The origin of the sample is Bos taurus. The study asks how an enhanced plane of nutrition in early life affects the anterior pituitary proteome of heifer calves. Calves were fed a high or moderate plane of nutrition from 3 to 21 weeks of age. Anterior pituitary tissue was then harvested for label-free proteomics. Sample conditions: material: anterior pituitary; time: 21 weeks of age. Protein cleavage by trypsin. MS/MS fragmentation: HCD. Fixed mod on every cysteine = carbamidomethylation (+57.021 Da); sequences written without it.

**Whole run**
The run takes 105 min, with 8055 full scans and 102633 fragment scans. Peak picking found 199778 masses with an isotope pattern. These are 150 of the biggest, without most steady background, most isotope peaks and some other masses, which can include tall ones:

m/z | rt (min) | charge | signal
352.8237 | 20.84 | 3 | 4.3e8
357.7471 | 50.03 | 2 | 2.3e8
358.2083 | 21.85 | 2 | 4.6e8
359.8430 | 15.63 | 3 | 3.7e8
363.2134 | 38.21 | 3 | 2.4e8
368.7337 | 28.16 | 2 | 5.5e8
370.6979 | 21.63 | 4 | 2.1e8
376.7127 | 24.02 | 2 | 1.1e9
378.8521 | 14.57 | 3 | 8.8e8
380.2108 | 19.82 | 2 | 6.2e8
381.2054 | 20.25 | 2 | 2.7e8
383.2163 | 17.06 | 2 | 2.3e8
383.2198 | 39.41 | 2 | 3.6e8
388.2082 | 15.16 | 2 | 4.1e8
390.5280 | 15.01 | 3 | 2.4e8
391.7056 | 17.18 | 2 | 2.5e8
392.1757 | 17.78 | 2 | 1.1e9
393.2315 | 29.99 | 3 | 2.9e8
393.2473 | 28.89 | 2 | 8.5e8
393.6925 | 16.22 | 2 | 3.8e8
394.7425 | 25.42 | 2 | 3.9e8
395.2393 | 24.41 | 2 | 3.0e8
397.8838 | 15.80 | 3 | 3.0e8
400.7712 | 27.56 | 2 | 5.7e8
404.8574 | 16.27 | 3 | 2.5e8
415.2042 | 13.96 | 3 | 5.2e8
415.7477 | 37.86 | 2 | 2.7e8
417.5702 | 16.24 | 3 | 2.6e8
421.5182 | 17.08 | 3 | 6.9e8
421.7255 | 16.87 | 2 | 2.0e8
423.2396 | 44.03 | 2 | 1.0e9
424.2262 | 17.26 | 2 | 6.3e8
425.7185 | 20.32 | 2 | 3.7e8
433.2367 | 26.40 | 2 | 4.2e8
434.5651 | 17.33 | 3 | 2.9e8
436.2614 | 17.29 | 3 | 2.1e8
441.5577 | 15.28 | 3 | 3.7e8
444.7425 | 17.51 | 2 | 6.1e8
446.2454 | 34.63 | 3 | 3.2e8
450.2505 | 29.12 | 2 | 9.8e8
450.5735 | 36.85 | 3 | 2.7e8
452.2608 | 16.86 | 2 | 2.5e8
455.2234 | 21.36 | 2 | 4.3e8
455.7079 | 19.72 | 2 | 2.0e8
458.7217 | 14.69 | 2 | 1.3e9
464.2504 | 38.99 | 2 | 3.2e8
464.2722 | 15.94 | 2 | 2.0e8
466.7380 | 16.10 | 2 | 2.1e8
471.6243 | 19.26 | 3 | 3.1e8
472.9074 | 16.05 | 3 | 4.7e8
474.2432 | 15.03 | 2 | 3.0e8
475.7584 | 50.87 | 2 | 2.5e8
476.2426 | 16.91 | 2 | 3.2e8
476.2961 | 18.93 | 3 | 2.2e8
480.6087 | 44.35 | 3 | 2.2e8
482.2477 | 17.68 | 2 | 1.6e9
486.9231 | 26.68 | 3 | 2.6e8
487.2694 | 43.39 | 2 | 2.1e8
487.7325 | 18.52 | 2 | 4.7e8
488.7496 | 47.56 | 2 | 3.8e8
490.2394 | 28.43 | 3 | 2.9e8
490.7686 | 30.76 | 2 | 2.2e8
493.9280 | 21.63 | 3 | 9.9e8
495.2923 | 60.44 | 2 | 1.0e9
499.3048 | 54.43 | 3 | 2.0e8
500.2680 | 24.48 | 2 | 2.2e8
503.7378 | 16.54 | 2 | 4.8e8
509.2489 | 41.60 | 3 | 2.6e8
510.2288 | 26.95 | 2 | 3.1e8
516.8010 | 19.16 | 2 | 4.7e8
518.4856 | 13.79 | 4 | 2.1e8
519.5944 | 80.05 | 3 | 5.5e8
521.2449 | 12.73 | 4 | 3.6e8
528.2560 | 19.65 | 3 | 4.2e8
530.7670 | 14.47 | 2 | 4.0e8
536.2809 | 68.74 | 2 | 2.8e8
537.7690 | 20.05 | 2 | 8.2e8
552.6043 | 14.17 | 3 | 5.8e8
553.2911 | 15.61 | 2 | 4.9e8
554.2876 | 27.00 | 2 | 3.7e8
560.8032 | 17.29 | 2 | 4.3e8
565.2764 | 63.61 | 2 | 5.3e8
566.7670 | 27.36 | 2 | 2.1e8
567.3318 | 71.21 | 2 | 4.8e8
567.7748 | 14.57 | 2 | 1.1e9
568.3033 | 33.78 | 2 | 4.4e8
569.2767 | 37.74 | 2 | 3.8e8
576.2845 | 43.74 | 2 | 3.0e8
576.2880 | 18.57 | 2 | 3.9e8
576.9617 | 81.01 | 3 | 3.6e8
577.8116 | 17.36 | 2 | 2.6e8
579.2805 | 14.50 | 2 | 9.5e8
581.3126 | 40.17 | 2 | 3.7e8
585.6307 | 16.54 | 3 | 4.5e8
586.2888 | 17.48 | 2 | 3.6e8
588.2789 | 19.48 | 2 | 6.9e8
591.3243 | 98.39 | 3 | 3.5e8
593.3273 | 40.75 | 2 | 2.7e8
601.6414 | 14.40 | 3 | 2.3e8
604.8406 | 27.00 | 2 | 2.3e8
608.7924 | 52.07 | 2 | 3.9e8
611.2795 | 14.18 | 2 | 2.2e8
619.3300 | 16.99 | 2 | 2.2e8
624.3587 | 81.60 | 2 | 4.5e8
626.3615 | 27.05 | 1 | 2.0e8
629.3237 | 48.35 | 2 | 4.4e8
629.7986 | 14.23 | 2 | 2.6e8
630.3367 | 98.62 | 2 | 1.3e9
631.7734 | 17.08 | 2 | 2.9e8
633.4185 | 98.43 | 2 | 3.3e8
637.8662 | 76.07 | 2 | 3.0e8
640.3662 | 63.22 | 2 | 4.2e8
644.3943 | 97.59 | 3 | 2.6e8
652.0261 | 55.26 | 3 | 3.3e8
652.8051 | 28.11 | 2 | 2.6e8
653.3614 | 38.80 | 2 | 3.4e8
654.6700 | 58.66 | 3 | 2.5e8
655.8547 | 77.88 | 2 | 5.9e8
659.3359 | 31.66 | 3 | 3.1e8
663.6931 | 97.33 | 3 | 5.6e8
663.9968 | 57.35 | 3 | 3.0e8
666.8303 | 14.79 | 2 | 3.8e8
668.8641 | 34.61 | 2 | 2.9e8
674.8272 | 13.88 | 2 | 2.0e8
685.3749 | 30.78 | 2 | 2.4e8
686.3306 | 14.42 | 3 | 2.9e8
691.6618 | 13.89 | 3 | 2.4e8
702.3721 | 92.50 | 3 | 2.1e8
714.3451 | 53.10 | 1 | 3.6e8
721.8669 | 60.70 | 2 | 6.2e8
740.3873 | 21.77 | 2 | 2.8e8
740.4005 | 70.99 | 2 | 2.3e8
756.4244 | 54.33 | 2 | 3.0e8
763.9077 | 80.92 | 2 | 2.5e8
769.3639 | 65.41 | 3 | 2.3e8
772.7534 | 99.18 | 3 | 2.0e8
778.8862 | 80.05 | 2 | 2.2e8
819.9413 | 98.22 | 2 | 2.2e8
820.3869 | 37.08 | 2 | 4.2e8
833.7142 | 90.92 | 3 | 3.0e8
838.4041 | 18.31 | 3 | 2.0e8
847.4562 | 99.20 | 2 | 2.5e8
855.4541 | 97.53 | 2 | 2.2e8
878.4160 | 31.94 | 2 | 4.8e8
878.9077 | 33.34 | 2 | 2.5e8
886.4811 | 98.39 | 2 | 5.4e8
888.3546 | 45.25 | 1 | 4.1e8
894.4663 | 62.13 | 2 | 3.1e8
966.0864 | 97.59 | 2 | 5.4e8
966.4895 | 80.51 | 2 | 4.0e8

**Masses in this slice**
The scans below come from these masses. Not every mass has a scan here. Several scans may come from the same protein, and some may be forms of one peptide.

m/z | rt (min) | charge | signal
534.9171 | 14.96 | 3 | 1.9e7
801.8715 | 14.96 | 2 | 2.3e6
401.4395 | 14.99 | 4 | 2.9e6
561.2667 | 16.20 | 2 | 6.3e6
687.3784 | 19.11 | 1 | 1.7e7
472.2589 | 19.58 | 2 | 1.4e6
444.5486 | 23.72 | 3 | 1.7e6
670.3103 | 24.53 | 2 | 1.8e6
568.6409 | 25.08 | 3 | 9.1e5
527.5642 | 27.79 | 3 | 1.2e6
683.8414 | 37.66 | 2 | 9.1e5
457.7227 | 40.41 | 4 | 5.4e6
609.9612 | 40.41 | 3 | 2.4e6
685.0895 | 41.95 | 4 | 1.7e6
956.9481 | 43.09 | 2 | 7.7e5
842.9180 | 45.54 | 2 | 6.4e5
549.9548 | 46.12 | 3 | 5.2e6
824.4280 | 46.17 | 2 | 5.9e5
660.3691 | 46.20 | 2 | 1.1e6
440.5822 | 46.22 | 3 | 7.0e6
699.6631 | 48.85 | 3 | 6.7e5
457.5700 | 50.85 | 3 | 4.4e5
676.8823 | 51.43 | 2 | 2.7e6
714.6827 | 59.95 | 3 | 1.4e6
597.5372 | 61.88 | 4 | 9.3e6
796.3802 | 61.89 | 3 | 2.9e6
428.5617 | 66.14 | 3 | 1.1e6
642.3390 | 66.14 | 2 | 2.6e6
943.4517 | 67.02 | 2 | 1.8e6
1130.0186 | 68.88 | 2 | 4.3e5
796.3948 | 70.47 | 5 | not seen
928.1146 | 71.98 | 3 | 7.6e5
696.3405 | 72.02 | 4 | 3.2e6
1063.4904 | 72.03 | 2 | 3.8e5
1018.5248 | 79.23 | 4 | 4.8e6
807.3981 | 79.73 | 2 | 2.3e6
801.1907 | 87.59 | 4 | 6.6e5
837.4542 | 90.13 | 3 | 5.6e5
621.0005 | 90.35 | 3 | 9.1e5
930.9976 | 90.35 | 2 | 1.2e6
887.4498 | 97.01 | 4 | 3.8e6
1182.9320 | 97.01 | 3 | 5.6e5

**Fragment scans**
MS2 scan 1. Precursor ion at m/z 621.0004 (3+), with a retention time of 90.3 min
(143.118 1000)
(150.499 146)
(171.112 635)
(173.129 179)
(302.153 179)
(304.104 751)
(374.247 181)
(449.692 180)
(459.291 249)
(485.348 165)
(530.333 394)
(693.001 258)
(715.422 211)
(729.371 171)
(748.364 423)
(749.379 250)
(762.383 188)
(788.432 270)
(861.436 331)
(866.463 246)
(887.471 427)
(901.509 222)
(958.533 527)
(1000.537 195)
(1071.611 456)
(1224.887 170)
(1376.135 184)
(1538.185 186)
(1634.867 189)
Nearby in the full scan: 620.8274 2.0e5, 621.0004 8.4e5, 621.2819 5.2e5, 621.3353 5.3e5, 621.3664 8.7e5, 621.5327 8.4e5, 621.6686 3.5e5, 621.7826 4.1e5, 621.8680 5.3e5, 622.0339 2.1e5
Assigned peaks: [(459.291, "y4"), (530.333, "y5 +A"), (715.422, "y7 +NA"), (887.471, "y9 +GD"), (1000.537, "y10 +I"), (748.364, "b6"), (861.436, "b7 +L"), (762.383, "PEFQFL internal")]
Possible identities:
#1 VPEFQFLIGDNAAAQLK 90%
Protein: Mannose-6-phosphate isomerase (MPI, Q3SZI0)

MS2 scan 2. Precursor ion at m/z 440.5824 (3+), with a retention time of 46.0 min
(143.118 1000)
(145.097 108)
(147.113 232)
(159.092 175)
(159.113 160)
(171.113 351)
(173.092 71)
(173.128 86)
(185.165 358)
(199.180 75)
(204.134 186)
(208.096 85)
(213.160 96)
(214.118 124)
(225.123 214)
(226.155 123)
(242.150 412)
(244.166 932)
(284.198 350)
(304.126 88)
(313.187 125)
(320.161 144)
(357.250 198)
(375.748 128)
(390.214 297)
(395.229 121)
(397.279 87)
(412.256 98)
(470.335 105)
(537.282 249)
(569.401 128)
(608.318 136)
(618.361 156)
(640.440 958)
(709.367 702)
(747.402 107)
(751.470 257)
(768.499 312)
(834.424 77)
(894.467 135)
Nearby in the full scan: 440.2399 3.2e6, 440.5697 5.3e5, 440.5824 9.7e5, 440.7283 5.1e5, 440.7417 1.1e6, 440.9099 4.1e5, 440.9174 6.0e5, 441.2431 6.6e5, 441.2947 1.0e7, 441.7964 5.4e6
Assigned peaks: [(147.113, "y1 +K"), (618.361, "y5"), (747.402, "y6 +E"), (894.467, "y7 +F"), (213.160, "b2 +LV"), (185.165, "a2")]
Possible identities:
#1 LVVNFESDRLK 90%
Protein: Protein-glutamine gamma-glutamyltransferase 2 (TGM2, P51176)

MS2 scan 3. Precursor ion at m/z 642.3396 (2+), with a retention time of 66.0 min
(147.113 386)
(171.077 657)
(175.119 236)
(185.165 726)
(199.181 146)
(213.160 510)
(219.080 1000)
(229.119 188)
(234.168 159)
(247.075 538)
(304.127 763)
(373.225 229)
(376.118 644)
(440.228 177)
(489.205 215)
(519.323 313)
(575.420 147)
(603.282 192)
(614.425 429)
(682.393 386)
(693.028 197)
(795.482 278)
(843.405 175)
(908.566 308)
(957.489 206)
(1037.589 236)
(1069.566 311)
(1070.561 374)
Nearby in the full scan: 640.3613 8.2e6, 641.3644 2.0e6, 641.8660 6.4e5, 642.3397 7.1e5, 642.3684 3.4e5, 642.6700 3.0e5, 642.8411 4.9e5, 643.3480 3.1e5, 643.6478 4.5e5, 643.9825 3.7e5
Assigned peaks: [(147.113, "y1 +K"), (519.323, "y4 +PFK"), (682.393, "y5 +Y"), (795.482, "y6 +I"), (908.566, "y7 +L"), (1037.589, "y8 +E"), (247.075, "b2 +DM"), (376.118, "b3 +E"), (489.205, "b4 +L"), (219.080, "a2"), (373.225, "PFK internal")]
Possible identities:
#1 DMELIYPFKK 99%
Protein: Epoxide hydrolase 1 (EPHX1, A0A3Q1M9R4)

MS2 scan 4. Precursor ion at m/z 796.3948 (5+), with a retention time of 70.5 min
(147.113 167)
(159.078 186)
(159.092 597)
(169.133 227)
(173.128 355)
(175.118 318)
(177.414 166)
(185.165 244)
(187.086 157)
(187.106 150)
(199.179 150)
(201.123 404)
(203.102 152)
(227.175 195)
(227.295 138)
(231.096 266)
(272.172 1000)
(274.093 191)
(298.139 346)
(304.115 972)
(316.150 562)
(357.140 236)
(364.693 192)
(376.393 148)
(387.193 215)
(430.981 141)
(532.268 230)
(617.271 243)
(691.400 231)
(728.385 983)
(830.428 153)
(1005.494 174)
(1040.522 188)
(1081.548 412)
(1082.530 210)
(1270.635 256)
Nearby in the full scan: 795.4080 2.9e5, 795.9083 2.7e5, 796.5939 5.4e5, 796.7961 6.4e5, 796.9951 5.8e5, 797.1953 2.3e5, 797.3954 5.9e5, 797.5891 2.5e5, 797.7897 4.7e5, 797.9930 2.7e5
Assigned peaks: [(175.118, "y1 +R"), (532.268, "y4 +GHY"), (728.385, "y6 +PV"), (364.693, "y6^2"), (1081.548, "y10"), (201.123, "b2 +LS"), (316.150, "b3 +D"), (387.193, "b4 +A"), (617.271, "b6 +TE"), (298.139, "b3-H2O"), (173.128, "a2"), (203.102, "TE-CO internal"), (231.096, "TE internal"), (304.115, "DST internal"), (159.092, "imm. W")]
Possible identities:
#1 LSDATEEGAWAAVAADQRDSTLSLHLSTPANAPVGHYR 60%
Protein: Protein-glutamine gamma-glutamyltransferase 2 (TGM2, P51176), if the peptide is right

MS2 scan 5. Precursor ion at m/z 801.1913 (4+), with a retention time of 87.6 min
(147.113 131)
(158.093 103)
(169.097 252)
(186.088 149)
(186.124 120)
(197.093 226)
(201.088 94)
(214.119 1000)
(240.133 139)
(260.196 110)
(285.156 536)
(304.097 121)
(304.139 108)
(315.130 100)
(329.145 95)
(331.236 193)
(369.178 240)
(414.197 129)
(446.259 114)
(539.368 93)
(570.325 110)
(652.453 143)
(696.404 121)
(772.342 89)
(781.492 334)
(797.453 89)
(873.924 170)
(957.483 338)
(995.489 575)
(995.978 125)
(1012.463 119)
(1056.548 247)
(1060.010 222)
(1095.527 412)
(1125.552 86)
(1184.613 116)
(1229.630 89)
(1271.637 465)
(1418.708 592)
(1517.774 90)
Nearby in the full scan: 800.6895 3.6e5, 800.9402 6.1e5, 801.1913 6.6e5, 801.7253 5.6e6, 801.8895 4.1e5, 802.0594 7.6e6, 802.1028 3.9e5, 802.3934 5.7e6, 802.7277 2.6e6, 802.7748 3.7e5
Assigned peaks: [(147.113, "y1 +K"), (260.196, "y2 +I"), (539.368, "b5"), (652.453, "b6 +I"), (781.492, "b7 +E"), (797.453, "b15-NH3^2")]
Possible identities:
#1 VRGLLIEPAANSYLLAERDIYLENPEIK with an M+2 precursor 60%
Protein: Protein-glutamine gamma-glutamyltransferase 2 (TGM2, P51176), if the peptide is right

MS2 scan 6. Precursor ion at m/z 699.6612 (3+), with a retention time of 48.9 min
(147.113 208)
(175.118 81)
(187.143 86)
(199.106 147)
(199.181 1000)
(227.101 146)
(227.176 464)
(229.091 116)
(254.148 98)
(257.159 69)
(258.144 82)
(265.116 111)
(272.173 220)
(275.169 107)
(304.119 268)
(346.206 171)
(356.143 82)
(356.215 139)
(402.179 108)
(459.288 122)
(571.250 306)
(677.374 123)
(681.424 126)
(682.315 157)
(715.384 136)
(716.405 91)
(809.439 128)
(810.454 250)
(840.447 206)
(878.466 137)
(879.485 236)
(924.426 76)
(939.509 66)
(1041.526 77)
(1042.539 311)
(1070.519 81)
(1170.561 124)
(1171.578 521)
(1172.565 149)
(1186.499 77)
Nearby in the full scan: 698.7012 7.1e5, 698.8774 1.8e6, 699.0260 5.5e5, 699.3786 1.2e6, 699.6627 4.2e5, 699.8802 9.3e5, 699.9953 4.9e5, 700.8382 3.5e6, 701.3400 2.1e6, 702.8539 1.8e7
Assigned peaks: [(147.113, "y1 +K"), (677.374, "y7"), (840.447, "y8 +Y"), (939.509, "y9 +V"), (402.179, "b3 +IQC")]
Possible identities:
#1 IQCPNQGCEAVYSSVSGLK 80%
Protein: Zinc finger protein 512 (ZNF512, A4FV61), if the peptide is right

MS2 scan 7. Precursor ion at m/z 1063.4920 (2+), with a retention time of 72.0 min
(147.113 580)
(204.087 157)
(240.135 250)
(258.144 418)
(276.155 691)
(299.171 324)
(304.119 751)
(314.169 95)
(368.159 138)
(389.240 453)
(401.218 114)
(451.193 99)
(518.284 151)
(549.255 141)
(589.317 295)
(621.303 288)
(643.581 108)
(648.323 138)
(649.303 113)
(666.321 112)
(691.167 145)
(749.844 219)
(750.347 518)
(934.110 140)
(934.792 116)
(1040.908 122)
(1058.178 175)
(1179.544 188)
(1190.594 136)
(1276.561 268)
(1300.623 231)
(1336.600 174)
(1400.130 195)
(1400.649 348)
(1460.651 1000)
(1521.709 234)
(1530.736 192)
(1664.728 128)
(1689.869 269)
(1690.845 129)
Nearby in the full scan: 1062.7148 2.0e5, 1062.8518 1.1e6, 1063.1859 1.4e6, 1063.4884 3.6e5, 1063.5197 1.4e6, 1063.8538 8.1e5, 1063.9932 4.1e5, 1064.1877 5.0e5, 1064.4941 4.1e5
Assigned peaks: [(147.113, "y1 +K"), (549.255, "y5"), (648.323, "y6 +V"), (1276.561, "y11"), (1460.651, "y13 +PS"), (299.171, "b3 +LGQ"), (666.321, "b6 +YGF"), (1664.728, "b15"), (649.303, "b6-NH3"), (368.159, "YGF internal")]
Possible identities:
#1 LGQYGFPSPEWSEVSEDAK 90%
Protein: MAP kinase-activated protein kinase 3 (MAPKAPK3, Q3SYZ2)

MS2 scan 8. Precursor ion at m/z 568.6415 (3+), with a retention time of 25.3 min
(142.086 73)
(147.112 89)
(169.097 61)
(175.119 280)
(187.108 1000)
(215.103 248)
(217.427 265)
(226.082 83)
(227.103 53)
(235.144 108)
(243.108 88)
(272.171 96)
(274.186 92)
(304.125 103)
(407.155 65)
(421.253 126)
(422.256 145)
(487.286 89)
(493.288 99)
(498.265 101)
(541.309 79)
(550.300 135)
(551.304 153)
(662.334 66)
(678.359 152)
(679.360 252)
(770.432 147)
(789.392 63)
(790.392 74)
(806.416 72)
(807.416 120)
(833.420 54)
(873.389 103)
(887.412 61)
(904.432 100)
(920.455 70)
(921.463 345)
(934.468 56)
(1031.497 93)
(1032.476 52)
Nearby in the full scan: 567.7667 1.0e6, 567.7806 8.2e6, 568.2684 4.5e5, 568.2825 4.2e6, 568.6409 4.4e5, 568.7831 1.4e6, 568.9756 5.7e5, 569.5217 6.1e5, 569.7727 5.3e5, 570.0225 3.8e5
Assigned peaks: [(147.112, "y1 +K"), (487.286, "y5"), (770.432, "y8 +PSV"), (422.256, "b4"), (493.288, "b5 +A"), (833.420, "b8 +PEN"), (934.468, "b9 +T"), (187.108, "y4-NH3^2"), (235.144, "y5-H2O^2")]
Possible identities:
#1 RPPAAPENTPSVPSGVK 90%
Protein: Proline rich coiled-coil 2A (PRRC2A, E1BAF6)
Likely interfering peptide: DVNQQEFVR, 2+, precursor 567.78. Ions: y1 175.119, b2 215.103, y2 274.186, y3 421.253, y4 550.300, y5 678.359, y6 806.416, y7 920.455

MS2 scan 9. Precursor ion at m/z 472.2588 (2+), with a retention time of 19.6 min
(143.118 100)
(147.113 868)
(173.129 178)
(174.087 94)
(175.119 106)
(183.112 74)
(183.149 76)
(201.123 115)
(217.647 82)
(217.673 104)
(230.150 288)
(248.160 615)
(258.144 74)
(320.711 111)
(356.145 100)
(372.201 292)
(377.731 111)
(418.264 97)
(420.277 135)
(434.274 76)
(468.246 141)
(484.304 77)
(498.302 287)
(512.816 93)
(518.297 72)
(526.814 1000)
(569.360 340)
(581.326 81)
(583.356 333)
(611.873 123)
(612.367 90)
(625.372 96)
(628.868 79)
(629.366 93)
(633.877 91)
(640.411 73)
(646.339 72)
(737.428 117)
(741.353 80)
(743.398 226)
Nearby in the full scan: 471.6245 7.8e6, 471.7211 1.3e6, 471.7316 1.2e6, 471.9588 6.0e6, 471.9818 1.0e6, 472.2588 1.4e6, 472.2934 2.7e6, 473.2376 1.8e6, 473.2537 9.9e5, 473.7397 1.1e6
Assigned peaks: [(147.113, "y1 +K"), (646.339, "y5"), (743.398, "y6 +P"), (372.201, "y6^2"), (201.123, "b2 +LS"), (258.144, "y2-NH3"), (183.112, "b2-H2O"), (173.129, "a2"), (356.145, "PEE internal")]
Possible identities:
#1 LSPEEIQK 90%
Protein: Mitochondria-associated granulocyte macrophage CSF-signaling molecule (PAM16, F2Z4I9)

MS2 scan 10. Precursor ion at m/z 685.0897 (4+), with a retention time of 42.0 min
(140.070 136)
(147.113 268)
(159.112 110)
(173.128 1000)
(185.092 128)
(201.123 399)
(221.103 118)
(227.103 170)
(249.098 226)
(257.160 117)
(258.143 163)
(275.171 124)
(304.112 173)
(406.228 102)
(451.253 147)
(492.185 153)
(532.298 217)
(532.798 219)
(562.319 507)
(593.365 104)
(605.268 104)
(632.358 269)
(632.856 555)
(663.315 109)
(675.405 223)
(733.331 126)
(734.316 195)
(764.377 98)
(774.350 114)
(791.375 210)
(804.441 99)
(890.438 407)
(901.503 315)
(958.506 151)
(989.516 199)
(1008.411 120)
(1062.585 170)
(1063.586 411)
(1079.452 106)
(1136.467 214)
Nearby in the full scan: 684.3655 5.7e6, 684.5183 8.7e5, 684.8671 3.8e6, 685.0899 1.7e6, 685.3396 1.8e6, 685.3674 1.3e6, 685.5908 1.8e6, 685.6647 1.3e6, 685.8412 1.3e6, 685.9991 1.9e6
Assigned peaks: [(147.113, "y1 +K"), (275.171, "y2 +Q"), (663.315, "y5 +QME"), (791.375, "y6 +Q"), (890.438, "y7 +V"), (989.516, "y8 +V"), (958.506, "y15^2"), (257.160, "y2-H2O"), (258.143, "y2-NH3"), (774.350, "y6-NH3"), (249.098, "b2-NH3"), (492.185, "b4-NH3"), (605.268, "b5-NH3"), (733.331, "b6-H2O"), (734.316, "b6-NH3")]
Possible identities:
#1 QHDQLEAQKLEYHQVVQQMEQK 90%
Protein: Nucleobindin 2 (NUCB2, F6Q8A8)

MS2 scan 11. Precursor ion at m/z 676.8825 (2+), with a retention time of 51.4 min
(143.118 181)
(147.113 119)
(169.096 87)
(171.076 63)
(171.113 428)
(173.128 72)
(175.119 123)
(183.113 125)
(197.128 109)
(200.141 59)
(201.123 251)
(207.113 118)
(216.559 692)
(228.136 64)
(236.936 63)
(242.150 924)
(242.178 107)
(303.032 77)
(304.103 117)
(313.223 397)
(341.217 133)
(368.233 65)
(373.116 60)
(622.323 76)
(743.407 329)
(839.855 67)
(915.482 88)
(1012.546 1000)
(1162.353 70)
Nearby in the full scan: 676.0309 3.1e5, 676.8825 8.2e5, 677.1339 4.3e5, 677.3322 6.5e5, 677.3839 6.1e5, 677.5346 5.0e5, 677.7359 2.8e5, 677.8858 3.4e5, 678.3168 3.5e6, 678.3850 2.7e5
Assigned peaks: [(147.113, "y1 +K"), (743.407, "y7"), (1012.546, "y10 +PAT"), (171.113, "b2 +LG"), (242.150, "b3 +A"), (341.217, "b4 +V"), (143.118, "a2"), (313.223, "a4"), (169.096, "PA internal"), (197.128, "VP internal"), (228.136, "GAV internal")]
Possible identities:
#1 LGAVPATPGPTPFK 90%
Protein: Zinc finger protein 512 (ZNF512, A4FV61)

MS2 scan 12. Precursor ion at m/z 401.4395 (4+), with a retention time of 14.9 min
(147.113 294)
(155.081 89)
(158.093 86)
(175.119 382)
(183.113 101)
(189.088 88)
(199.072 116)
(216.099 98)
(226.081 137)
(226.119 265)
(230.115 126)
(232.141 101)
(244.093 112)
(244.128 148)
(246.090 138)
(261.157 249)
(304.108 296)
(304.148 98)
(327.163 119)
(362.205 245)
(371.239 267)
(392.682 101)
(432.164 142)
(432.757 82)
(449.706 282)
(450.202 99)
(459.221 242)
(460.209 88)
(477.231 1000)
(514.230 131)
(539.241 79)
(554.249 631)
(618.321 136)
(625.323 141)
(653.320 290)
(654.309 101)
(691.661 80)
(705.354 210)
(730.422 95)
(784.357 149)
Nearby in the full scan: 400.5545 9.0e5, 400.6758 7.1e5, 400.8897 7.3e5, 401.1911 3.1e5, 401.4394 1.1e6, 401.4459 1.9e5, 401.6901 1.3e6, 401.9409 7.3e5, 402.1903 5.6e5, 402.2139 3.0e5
Assigned peaks: [(147.113, "y1 +K"), (261.157, "y2 +N"), (362.205, "y3 +T"), (477.231, "y4 +D"), (554.249, "b4"), (653.320, "b5 +V"), (327.163, "b5^2"), (784.357, "b6 +M"), (392.682, "b6^2"), (449.706, "b7^2 +N"), (514.230, "b8^2 +E"), (244.128, "y2-NH3"), (459.221, "y4-H2O"), (460.209, "y4-NH3"), (230.115, "y4-H2O^2"), (625.323, "a5"), (216.099, "TN internal"), (226.081, "NE-H2O internal"), (244.093, "NE internal"), (246.090, "MN internal")]
Possible identities:
#1 MREHVMNEVDTNK 99%
Protein: Nucleobindin 2 (NUCB2, F6Q8A8)

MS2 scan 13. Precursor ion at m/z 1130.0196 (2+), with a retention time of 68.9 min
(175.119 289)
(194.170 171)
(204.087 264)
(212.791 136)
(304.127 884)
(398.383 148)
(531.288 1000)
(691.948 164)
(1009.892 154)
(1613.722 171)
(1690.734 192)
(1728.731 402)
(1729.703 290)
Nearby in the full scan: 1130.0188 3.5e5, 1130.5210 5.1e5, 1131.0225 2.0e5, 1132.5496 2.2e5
Assigned peaks: [(175.119, "y1 +R"), (531.288, "y5"), (1613.722, "b13"), (1728.731, "b14 +D")]
Possible identities:
#1 FSTWTNSEFRDLEDGGLER 60%
Protein: Epoxide hydrolase 1 (EPHX1, A0A3Q1M9R4), if the peptide is right

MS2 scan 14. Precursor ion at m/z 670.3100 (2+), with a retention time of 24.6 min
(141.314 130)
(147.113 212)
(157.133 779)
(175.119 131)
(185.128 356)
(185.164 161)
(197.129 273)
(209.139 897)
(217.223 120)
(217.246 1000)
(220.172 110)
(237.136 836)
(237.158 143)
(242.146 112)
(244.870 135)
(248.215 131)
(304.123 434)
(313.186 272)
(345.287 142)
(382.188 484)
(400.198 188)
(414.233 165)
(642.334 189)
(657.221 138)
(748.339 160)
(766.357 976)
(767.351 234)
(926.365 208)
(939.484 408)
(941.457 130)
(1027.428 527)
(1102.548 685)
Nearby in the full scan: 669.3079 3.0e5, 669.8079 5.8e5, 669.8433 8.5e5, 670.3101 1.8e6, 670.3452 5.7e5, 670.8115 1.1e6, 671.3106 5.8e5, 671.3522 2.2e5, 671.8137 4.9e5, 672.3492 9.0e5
Assigned peaks: [(147.113, "y1 +K"), (766.357, "y6"), (1027.428, "y8 +TC"), (185.128, "b2 +AL"), (313.186, "b3 +Q"), (414.233, "b4 +T"), (748.339, "y6-H2O"), (157.133, "a2")]
Possible identities:
#1 ALQTCPSCFQK 99%
Protein: Tetratricopeptide repeat protein 1 (TTC1, Q3ZBR5)

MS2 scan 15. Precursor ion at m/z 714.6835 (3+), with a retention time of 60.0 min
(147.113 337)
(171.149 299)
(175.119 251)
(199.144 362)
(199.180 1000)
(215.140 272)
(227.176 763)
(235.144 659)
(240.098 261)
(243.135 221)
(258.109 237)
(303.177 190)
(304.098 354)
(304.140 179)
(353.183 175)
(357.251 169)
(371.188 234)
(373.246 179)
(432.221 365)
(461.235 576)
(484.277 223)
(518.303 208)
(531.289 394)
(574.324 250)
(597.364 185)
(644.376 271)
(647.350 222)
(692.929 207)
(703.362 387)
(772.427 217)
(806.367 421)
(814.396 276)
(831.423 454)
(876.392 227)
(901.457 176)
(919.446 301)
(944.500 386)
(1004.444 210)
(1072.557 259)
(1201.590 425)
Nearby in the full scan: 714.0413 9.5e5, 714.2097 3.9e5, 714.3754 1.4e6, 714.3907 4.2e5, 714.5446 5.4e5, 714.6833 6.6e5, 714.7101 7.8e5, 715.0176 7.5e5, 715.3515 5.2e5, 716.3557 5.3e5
Assigned peaks: [(147.113, "y1 +K"), (806.367, "y6"), (919.446, "y7 +I"), (518.303, "b4"), (647.350, "b5 +E")]
Possible identities:
#1 RTFLETSTDTAITNEWEK 80%
Protein: Protein 4.1 (EPB41L3, A0AAA9SIM5), if the peptide is right

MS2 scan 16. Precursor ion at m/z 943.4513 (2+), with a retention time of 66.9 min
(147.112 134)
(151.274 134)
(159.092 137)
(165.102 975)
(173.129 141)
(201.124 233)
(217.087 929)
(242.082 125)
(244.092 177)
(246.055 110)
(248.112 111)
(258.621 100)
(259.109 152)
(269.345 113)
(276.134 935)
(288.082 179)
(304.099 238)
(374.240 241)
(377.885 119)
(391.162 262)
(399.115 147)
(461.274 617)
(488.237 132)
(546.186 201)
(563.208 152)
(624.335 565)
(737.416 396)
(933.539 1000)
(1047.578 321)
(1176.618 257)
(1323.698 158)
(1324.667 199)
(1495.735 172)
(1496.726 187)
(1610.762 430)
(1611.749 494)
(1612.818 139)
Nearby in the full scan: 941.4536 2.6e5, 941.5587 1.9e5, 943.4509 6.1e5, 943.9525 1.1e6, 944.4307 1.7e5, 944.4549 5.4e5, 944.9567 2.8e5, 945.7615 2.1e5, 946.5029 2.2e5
Assigned peaks: [(147.112, "y1 +K"), (374.240, "y4 +GAV"), (461.274, "y5 +S"), (624.335, "y6 +Y"), (737.416, "y7 +L"), (933.539, "y9 +PV"), (1047.578, "y10 +N"), (1176.618, "y11 +E"), (1323.698, "y12 +F"), (1495.735, "y14 +GD"), (1610.762, "y15 +D"), (276.134, "b2 +FQ"), (391.162, "b3 +D"), (563.208, "b5 +GD"), (259.109, "b2-NH3"), (546.186, "b5-NH3"), (244.092, "QD internal"), (288.082, "DGD internal"), (1496.726, "y14 isotope")]
Possible identities:
#1 FQDGDFENPVLYSGAVK 99%
Protein: Endoplasmic reticulum resident protein 29 (ERP29, P81623)

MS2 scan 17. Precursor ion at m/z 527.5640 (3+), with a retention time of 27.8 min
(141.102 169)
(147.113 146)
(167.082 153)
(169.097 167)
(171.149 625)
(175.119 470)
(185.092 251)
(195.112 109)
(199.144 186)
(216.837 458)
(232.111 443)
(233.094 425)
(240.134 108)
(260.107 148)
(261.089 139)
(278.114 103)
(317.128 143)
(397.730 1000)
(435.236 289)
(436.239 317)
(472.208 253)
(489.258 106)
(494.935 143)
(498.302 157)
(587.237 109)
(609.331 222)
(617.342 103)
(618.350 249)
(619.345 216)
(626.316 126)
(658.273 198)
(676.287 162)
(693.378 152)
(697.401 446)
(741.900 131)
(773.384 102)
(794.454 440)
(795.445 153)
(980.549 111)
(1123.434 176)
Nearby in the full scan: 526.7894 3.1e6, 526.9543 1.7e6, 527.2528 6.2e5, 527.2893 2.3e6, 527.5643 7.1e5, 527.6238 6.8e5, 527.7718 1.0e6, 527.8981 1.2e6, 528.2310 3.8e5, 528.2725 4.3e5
Assigned peaks: [(175.119, "y1 +R"), (472.208, "y3 +HC"), (587.237, "y4 +D"), (658.273, "y5 +A"), (1123.434, "y9"), (199.144, "b2 +VV"), (171.149, "a2"), (317.128, "CVG internal")]
Possible identities:
#1 VVCVGMNYADHCR 99%
Protein: Oxaloacetate tautomerase FAHD2A, mitochondrial (FAHD2A, F1MLX0) (or a close relative)

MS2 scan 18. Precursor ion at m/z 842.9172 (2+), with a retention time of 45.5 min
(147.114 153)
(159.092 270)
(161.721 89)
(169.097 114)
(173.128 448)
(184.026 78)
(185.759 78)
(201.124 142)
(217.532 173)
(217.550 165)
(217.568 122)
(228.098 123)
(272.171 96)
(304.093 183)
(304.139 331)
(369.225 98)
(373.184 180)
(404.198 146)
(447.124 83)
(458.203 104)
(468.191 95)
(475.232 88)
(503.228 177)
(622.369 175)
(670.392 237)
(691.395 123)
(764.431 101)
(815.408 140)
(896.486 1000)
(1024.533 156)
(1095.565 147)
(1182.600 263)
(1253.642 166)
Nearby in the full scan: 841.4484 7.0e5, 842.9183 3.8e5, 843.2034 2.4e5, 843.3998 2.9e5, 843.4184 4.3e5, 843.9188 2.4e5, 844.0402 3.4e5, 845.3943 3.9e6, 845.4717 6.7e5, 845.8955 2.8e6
Assigned peaks: [(272.171, "y2 +PR"), (670.392, "y6"), (896.486, "y8 +PE"), (1024.533, "y9 +Q"), (1095.565, "y10 +A"), (1182.600, "y11 +S"), (1253.642, "y12 +A"), (503.228, "b5"), (228.098, "b3-H2O"), (173.128, "SL-CO internal"), (201.124, "SL internal"), (159.092, "imm. W")]
Possible identities:
#1 STGWASAQPEPSLTPR 90%
Protein: ADP-ribosylation factor GTPase-activating protein 3 (ARFGAP3, Q17R07)

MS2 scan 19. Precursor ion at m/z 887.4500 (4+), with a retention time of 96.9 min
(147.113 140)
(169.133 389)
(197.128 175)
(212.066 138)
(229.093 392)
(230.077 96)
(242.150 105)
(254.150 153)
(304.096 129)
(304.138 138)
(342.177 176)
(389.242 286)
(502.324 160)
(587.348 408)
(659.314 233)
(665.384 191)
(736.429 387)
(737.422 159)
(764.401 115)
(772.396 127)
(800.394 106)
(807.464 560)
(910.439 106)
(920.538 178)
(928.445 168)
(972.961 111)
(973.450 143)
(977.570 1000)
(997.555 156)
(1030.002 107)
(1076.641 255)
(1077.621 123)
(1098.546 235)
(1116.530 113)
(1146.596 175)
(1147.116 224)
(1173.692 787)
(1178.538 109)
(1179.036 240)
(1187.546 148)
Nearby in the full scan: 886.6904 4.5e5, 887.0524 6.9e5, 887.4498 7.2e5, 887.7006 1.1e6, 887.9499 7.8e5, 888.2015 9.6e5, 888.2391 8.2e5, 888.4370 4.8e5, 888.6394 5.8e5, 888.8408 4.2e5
Assigned peaks: [(147.113, "y1 +K"), (389.242, "y3 +LE"), (502.324, "y4 +I"), (665.384, "y5 +Y"), (736.429, "y6 +A"), (807.464, "y7 +A"), (920.538, "y8 +L"), (977.570, "y9 +G"), (1076.641, "y10 +V"), (1173.692, "y11 +P"), (587.348, "y11^2"), (800.394, "b7"), (928.445, "b8 +Q"), (1116.530, "b10 +ST"), (972.961, "b18^2"), (1187.546, "b22^2"), (910.439, "b8-H2O"), (1178.538, "b22-H2O^2"), (1179.036, "b22-NH3^2"), (772.396, "a7"), (169.133, "PV-CO internal"), (197.128, "PV internal"), (230.077, "ND internal"), (242.150, "IQ internal"), (254.150, "PVG internal")]
Possible identities:
#1 ESGYLHIQSTKPDTVGCALNDSPVGLAAYILEK 90%
Protein: Epoxide hydrolase 1 (EPHX1, A0A3Q1M9R4)

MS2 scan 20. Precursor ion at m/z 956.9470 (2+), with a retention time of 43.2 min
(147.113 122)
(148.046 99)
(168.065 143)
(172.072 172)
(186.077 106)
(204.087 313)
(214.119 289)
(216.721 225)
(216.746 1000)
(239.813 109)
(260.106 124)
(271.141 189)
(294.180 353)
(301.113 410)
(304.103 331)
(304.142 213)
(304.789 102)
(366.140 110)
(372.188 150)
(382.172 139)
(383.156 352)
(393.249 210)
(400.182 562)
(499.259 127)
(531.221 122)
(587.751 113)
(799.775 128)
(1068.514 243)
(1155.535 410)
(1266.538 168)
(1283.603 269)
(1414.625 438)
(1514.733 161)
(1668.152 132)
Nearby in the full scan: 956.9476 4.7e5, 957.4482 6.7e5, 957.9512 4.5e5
Assigned peaks: [(147.113, "y1 +K"), (294.180, "y2 +F"), (393.249, "y3 +V"), (1068.514, "y9"), (1155.535, "y10 +S"), (1283.603, "y11 +Q"), (214.119, "b2 +VN"), (271.141, "b3 +G"), (400.182, "b4 +E"), (382.172, "b4-H2O"), (383.156, "b4-NH3"), (372.188, "a4"), (172.072, "NG internal"), (260.106, "MQ internal"), (301.113, "NGE internal")]
Possible identities:
#1 VNGEVMQSSNTNQMVFK 99%
Protein: Oxaloacetate tautomerase FAHD2A, mitochondrial (FAHD2A, F1MLX0)

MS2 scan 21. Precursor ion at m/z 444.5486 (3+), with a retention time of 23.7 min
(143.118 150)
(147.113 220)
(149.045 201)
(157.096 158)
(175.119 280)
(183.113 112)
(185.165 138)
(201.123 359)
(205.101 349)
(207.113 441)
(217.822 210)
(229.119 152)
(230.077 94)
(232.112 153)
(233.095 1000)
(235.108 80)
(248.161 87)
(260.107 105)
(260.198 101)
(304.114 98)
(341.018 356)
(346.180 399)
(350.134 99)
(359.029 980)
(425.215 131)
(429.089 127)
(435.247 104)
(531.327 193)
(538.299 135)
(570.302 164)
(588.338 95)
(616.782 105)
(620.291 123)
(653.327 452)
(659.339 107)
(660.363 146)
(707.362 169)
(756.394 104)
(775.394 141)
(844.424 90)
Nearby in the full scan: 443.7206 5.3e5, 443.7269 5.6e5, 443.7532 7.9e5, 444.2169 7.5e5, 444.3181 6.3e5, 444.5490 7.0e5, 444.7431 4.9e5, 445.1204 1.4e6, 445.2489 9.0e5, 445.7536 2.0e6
Assigned peaks: [(175.119, "y1 +R"), (570.302, "y4 +TFF"), (707.362, "y5 +H"), (844.424, "y6 +H"), (616.782, "y9^2 +CVE"), (260.107, "b2 +VC"), (232.112, "a2")]
Possible identities:
#1 VCVEHHTFFR 90%
Protein: Protein 4.1 (EPB41L3, A0AAA9SIM5)

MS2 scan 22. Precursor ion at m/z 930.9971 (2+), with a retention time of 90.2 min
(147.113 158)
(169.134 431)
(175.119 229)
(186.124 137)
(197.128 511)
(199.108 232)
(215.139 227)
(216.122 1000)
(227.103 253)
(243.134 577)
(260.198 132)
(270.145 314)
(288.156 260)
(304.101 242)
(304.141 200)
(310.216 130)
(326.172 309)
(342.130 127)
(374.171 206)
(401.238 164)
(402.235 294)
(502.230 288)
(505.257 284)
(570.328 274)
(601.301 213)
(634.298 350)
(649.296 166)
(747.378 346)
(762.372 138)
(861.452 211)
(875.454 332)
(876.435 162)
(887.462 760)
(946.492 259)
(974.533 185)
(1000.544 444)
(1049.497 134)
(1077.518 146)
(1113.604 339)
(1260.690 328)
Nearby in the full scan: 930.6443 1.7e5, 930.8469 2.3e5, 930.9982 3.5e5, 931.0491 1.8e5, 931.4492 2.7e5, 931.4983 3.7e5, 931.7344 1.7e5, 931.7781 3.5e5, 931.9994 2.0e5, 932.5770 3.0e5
The same neutral mass as scan 1, at another charge and at about the same time. Recurring here: that scan's b7, y9 and y10.
Assigned peaks: [(147.113, "y1 +K"), (260.198, "y2 +L"), (887.462, "y9"), (1000.544, "y10 +I"), (1260.690, "y12 +FL"), (197.128, "b2 +VP"), (326.172, "b3 +E"), (601.301, "b5 +FQ"), (861.452, "b7 +FL"), (974.533, "b8 +I"), (169.134, "a2"), (374.171, "PEF internal"), (502.230, "PEFQ internal"), (649.296, "PEFQF internal")]
Possible identities:
#1 VPEFQFLIGDNAAAQLK 99%
Protein: Mannose-6-phosphate isomerase (MPI, Q3SZI0)
Likely interfering peptide: SSILLDVKPWDDETDMAQLEACVR, 3+, precursor 931.11. Ions: y1 175.119, b3 288.156, b4 401.238, y4 505.257, y5 634.298, y6 747.378, y9 1077.518

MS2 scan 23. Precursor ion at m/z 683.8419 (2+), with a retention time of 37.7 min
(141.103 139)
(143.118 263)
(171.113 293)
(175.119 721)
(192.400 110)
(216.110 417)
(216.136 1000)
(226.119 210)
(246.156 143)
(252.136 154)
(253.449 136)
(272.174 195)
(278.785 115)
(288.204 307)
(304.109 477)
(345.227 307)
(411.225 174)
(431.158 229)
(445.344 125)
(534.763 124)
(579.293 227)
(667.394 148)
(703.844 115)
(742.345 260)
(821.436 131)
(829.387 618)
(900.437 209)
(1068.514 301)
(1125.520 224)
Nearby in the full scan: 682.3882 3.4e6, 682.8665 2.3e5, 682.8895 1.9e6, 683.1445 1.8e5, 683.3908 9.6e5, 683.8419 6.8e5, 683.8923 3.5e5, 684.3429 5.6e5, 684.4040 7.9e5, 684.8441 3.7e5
Assigned peaks: [(175.119, "y1 +R"), (579.293, "y5"), (742.345, "y6 +Y"), (829.387, "y7 +S"), (900.437, "y8 +A"), (1068.514, "y10 +PA"), (534.763, "y10^2"), (1125.520, "y11 +G"), (171.113, "b2 +GL"), (143.118, "a2"), (226.119, "AGP internal")]
Possible identities:
#1 GLAGPAASYGPYSR 99%
Protein: Forkhead box protein L2 (FOXL2, Q6VFT7)

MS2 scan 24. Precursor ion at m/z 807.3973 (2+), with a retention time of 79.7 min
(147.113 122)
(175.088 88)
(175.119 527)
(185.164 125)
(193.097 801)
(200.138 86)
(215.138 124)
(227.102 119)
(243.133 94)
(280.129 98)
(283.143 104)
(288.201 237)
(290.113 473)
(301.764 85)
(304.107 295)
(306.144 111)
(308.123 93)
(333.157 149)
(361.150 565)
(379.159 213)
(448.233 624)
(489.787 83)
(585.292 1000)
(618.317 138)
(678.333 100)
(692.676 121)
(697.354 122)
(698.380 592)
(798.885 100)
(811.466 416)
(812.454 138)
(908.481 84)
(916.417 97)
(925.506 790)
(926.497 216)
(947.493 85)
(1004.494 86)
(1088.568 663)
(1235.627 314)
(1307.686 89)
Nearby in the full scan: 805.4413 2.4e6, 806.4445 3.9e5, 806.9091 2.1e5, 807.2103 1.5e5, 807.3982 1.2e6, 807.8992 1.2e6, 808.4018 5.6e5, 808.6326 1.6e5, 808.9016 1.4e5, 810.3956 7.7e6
Assigned peaks: no ion series assigned
Possible identities: no peptide assigned

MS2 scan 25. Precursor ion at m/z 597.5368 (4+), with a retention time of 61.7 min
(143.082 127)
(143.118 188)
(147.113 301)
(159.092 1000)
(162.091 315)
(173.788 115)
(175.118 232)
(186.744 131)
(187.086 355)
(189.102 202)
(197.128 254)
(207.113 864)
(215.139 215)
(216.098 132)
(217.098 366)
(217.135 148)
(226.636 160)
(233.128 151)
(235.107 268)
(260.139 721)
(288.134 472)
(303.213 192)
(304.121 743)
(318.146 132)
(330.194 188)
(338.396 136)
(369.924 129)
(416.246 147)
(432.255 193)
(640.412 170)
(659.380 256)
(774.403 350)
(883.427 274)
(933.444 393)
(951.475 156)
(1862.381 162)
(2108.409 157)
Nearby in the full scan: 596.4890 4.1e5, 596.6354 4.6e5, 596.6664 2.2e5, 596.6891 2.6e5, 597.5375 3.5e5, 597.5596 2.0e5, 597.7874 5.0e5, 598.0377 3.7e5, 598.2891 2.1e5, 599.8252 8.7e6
Assigned peaks: [(147.113, "y1 +K"), (303.213, "y2 +R"), (432.255, "y3 +E"), (659.380, "y6 +GGL"), (330.194, "y6^2"), (774.403, "y7 +D"), (933.444, "y16^2"), (235.107, "b2 +FS"), (217.098, "b2-H2O"), (318.146, "b3-H2O"), (207.113, "a2"), (216.098, "TN internal"), (260.139, "TW-CO internal"), (288.134, "TW internal"), (159.092, "imm. W")]
Possible identities:
#1 FSTWTNSEFRDLEDGGLERK 90%
Protein: Epoxide hydrolase 1 (EPHX1, A0A3Q1M9R4)

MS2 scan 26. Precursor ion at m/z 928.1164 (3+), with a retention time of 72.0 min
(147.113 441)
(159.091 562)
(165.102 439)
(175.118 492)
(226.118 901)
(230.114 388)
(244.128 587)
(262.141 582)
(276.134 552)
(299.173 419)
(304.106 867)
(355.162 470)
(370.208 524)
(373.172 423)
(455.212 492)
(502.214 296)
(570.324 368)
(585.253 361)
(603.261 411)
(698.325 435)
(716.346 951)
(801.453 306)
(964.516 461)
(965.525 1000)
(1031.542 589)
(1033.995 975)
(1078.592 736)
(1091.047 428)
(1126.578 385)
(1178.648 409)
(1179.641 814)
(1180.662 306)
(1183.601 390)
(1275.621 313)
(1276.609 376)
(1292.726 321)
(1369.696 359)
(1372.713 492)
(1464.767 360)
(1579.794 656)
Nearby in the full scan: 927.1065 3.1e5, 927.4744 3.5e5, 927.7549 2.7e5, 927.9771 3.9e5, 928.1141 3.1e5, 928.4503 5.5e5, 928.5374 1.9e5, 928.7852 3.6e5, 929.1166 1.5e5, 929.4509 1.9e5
Assigned peaks: [(147.113, "y1 +K"), (262.141, "y2 +D"), (1126.578, "y11"), (1183.601, "y12 +G"), (1369.696, "y13 +W"), (1033.995, "y19^2"), (244.128, "b2 +DK"), (373.172, "b3 +E"), (502.214, "b4 +E"), (603.261, "b5 +T"), (716.346, "b6 +L"), (226.118, "b2-H2O"), (355.162, "b3-H2O"), (585.253, "b5-H2O"), (698.325, "b6-H2O"), (230.114, "TAG internal"), (455.212, "PLED internal"), (159.091, "imm. W")]
Possible identities:
#1 DKEETLPLEDGWWGPGVRPTAGEDK 90%
Protein: Epoxide hydrolase 1 (EPHX1, A0A3Q1M9R4)

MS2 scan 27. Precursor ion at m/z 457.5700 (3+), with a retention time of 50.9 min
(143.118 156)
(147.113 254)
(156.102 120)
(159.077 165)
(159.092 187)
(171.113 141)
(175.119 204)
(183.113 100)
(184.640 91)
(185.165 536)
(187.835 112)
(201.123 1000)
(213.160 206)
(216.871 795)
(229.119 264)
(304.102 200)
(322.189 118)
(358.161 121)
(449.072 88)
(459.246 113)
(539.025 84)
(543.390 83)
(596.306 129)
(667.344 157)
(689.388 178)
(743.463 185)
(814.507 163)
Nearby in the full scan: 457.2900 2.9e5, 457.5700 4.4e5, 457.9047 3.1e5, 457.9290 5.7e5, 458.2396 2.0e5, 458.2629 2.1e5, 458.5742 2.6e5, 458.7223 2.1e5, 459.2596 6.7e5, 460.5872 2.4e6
Assigned peaks: [(175.119, "y1 +R"), (322.189, "y2 +F"), (459.246, "y3 +H"), (596.306, "y4 +H"), (667.344, "y5 +A"), (229.119, "b2 +DI"), (201.123, "a2")]
Possible identities:
#1 DIQAYLAHHFR 99%
Protein: E3 ubiquitin-protein ligase RNF213 (LOC509283, A0A3Q1LV49)

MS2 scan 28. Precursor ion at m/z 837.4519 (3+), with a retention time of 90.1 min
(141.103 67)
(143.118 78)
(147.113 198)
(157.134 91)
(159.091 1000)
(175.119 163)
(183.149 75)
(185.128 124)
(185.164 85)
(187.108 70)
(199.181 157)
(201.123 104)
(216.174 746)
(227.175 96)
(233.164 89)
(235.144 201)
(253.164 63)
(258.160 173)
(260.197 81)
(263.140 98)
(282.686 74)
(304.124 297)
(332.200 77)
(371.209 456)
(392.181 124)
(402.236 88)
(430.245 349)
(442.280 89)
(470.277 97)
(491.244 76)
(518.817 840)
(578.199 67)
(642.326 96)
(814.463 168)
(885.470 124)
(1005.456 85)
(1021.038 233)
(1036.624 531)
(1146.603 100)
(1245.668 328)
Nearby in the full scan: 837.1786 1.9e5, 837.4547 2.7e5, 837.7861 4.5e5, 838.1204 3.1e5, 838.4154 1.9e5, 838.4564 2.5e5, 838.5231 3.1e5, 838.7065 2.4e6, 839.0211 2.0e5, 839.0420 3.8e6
Assigned peaks: [(175.119, "y1 +R"), (1036.624, "y9"), (518.817, "y9^2"), (885.470, "y16^2"), (1021.038, "y19^2 +GDV"), (185.128, "b2 +LA"), (371.209, "b3 +W"), (470.277, "b4 +V"), (642.326, "b6 +GD"), (157.134, "a2"), (442.280, "a4"), (159.091, "imm. W")]
Possible identities:
#1 LAWVGDVFTTTPADPRPLTSPLR 90%
Protein: Proline rich coiled-coil 2A (PRRC2A, E1BAF6)

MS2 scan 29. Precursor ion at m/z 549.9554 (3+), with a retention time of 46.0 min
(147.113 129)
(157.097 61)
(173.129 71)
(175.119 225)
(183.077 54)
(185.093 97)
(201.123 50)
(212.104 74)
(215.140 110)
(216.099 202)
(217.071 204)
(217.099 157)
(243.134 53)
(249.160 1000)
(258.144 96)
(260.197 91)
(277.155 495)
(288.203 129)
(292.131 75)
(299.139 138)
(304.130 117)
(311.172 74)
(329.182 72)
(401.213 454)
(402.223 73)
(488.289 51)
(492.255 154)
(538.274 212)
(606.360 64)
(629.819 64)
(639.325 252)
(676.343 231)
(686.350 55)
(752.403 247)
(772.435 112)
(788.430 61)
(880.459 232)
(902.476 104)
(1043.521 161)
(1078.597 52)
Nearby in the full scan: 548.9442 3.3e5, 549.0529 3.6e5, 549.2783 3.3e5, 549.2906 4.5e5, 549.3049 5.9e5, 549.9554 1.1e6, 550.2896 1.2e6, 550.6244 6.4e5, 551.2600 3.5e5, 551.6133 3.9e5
Assigned peaks: [(175.119, "y1 +R"), (401.213, "y3 +PE"), (538.274, "y4 +H"), (639.325, "y5 +T"), (752.403, "y6 +L"), (880.459, "y7 +Q"), (1043.521, "y8 +Y"), (629.819, "y10^2 +SQ"), (686.350, "y11^2 +L"), (277.155, "b2 +LY"), (249.160, "a2"), (173.129, "LS-CO internal"), (201.123, "LS internal"), (215.140, "LT internal"), (216.099, "SQ internal"), (292.131, "QY internal"), (311.172, "LSQ-H2O internal"), (329.182, "LSQ internal")]
Possible identities:
#1 LYLSQYQLTHPER 99%
Protein: Mannose-1-phosphate guanylyltransferase regulatory subunit alpha (GMPPA, E1BEN4)

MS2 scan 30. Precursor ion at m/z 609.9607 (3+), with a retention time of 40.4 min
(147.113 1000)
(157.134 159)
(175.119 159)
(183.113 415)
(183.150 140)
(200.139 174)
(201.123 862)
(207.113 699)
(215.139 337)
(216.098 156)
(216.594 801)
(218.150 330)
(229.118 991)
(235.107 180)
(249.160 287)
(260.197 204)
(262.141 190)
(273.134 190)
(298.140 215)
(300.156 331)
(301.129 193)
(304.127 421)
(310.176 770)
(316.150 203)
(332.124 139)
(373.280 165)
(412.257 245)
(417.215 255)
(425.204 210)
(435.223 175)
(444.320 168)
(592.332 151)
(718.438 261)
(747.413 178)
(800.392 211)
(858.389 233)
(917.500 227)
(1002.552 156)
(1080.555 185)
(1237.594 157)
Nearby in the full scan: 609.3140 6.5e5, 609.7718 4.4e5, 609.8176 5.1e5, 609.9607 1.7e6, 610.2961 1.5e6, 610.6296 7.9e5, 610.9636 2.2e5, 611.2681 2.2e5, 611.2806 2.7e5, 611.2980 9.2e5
Assigned peaks: [(147.113, "y1 +K"), (260.197, "y2 +L"), (373.280, "y3 +L"), (444.320, "y4 +A"), (718.438, "y6 +HH"), (1237.594, "y11"), (800.392, "y14^2 +SFQ"), (229.118, "b2 +LD"), (316.150, "b3 +S"), (298.140, "b3-H2O"), (201.123, "a2")]
Possible identities:
#1 LDSFQDTGMDHHALLK 99%
Protein: Nucleobindin 2 (NUCB2, F6Q8A8)

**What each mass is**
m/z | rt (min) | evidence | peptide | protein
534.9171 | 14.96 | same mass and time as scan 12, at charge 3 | MREHVMNEVDTNK | NUCB2
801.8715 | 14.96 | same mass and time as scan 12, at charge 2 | MREHVMNEVDTNK | NUCB2
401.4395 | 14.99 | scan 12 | MREHVMNEVDTNK | NUCB2
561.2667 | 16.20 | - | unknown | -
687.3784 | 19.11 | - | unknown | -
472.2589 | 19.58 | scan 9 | LSPEEIQK | PAM16
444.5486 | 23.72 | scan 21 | VCVEHHTFFR | EPB41L3
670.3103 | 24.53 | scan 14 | ALQTCPSCFQK | TTC1
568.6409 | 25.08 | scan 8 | RPPAAPENTPSVPSGVK | PRRC2A
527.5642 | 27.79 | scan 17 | VVCVGMNYADHCR | FAHD2A (or a close relative)
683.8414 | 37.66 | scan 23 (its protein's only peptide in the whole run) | GLAGPAASYGPYSR | FOXL2 (rests on one peptide)
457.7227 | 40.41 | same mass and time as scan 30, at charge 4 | LDSFQDTGMDHHALLK | NUCB2
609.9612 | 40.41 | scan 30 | LDSFQDTGMDHHALLK | NUCB2
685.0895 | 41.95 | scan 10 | QHDQLEAQKLEYHQVVQQMEQK | NUCB2
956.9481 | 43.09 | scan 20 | VNGEVMQSSNTNQMVFK | FAHD2A
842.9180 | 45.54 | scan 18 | STGWASAQPEPSLTPR | ARFGAP3
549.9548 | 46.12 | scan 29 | LYLSQYQLTHPER | GMPPA
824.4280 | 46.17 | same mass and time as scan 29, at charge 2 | LYLSQYQLTHPER | GMPPA
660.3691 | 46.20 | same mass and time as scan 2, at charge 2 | LVVNFESDRLK | TGM2
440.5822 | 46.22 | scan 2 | LVVNFESDRLK | TGM2
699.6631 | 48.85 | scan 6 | IQCPNQGCEAVYSSVSGLK (uncertain) | ZNF512, if the peptide is right
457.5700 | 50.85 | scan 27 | DIQAYLAHHFR | E3 ubiquitin-protein ligase RNF213 (A0A3Q1LV49)
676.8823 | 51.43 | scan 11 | LGAVPATPGPTPFK | ZNF512
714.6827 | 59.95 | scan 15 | RTFLETSTDTAITNEWEK (uncertain) | EPB41L3, if the peptide is right
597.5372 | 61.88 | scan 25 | FSTWTNSEFRDLEDGGLERK | EPHX1
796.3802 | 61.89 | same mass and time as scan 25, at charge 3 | FSTWTNSEFRDLEDGGLERK | EPHX1
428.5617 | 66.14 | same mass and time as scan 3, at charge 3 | DMELIYPFKK | EPHX1
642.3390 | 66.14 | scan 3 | DMELIYPFKK | EPHX1
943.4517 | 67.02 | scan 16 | FQDGDFENPVLYSGAVK | ERP29
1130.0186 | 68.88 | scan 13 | FSTWTNSEFRDLEDGGLER (uncertain) | EPHX1, if the peptide is right
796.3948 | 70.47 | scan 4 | LSDATEEGAWAAVAADQRDSTLSLHLSTPANAPVGHYR (uncertain) | TGM2, if the peptide is right
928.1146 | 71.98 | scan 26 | DKEETLPLEDGWWGPGVRPTAGEDK | EPHX1
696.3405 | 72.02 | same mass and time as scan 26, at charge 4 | DKEETLPLEDGWWGPGVRPTAGEDK | EPHX1
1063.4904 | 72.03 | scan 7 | LGQYGFPSPEWSEVSEDAK | MAPKAPK3
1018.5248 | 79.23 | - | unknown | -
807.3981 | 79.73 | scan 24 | unknown | -
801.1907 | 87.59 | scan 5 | VRGLLIEPAANSYLLAERDIYLENPEIK with an M+2 precursor (uncertain) | TGM2, if the peptide is right
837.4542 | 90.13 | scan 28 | LAWVGDVFTTTPADPRPLTSPLR | PRRC2A
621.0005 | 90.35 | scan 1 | VPEFQFLIGDNAAAQLK | MPI
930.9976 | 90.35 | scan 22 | VPEFQFLIGDNAAAQLK | MPI
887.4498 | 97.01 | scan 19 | ESGYLHIQSTKPDTVGCALNDSPVGLAAYILEK | EPHX1
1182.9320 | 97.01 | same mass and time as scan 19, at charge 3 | ESGYLHIQSTKPDTVGCALNDSPVGLAAYILEK | EPHX1

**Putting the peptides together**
- Scans 3, 19, 25 and 26: 4 peptides of Epoxide hydrolase 1 (EPHX1, A0A3Q1M9R4). These scans cover residues 81-105, 337-346 and 354-406 of its 510 residues. Scan 13 may belong here too.
- Scans 8 and 28: 2 peptides of Proline rich coiled-coil 2A (PRRC2A, E1BAF6). These scans cover residues 124-140 and 789-811 of its 2166 residues.
- Scans 10, 12 and 30: 3 peptides of Nucleobindin 2 (NUCB2, F6Q8A8). These scans cover residues 136-151, 311-323 and 392-413 of its 429 residues.
- Scans 17 and 20: 2 peptides of Oxaloacetate tautomerase FAHD2A, mitochondrial (FAHD2A, F1MLX0). These scans cover residues 108-120 and 239-255 of its 314 residues. 1 of the peptides could also come from a close relative.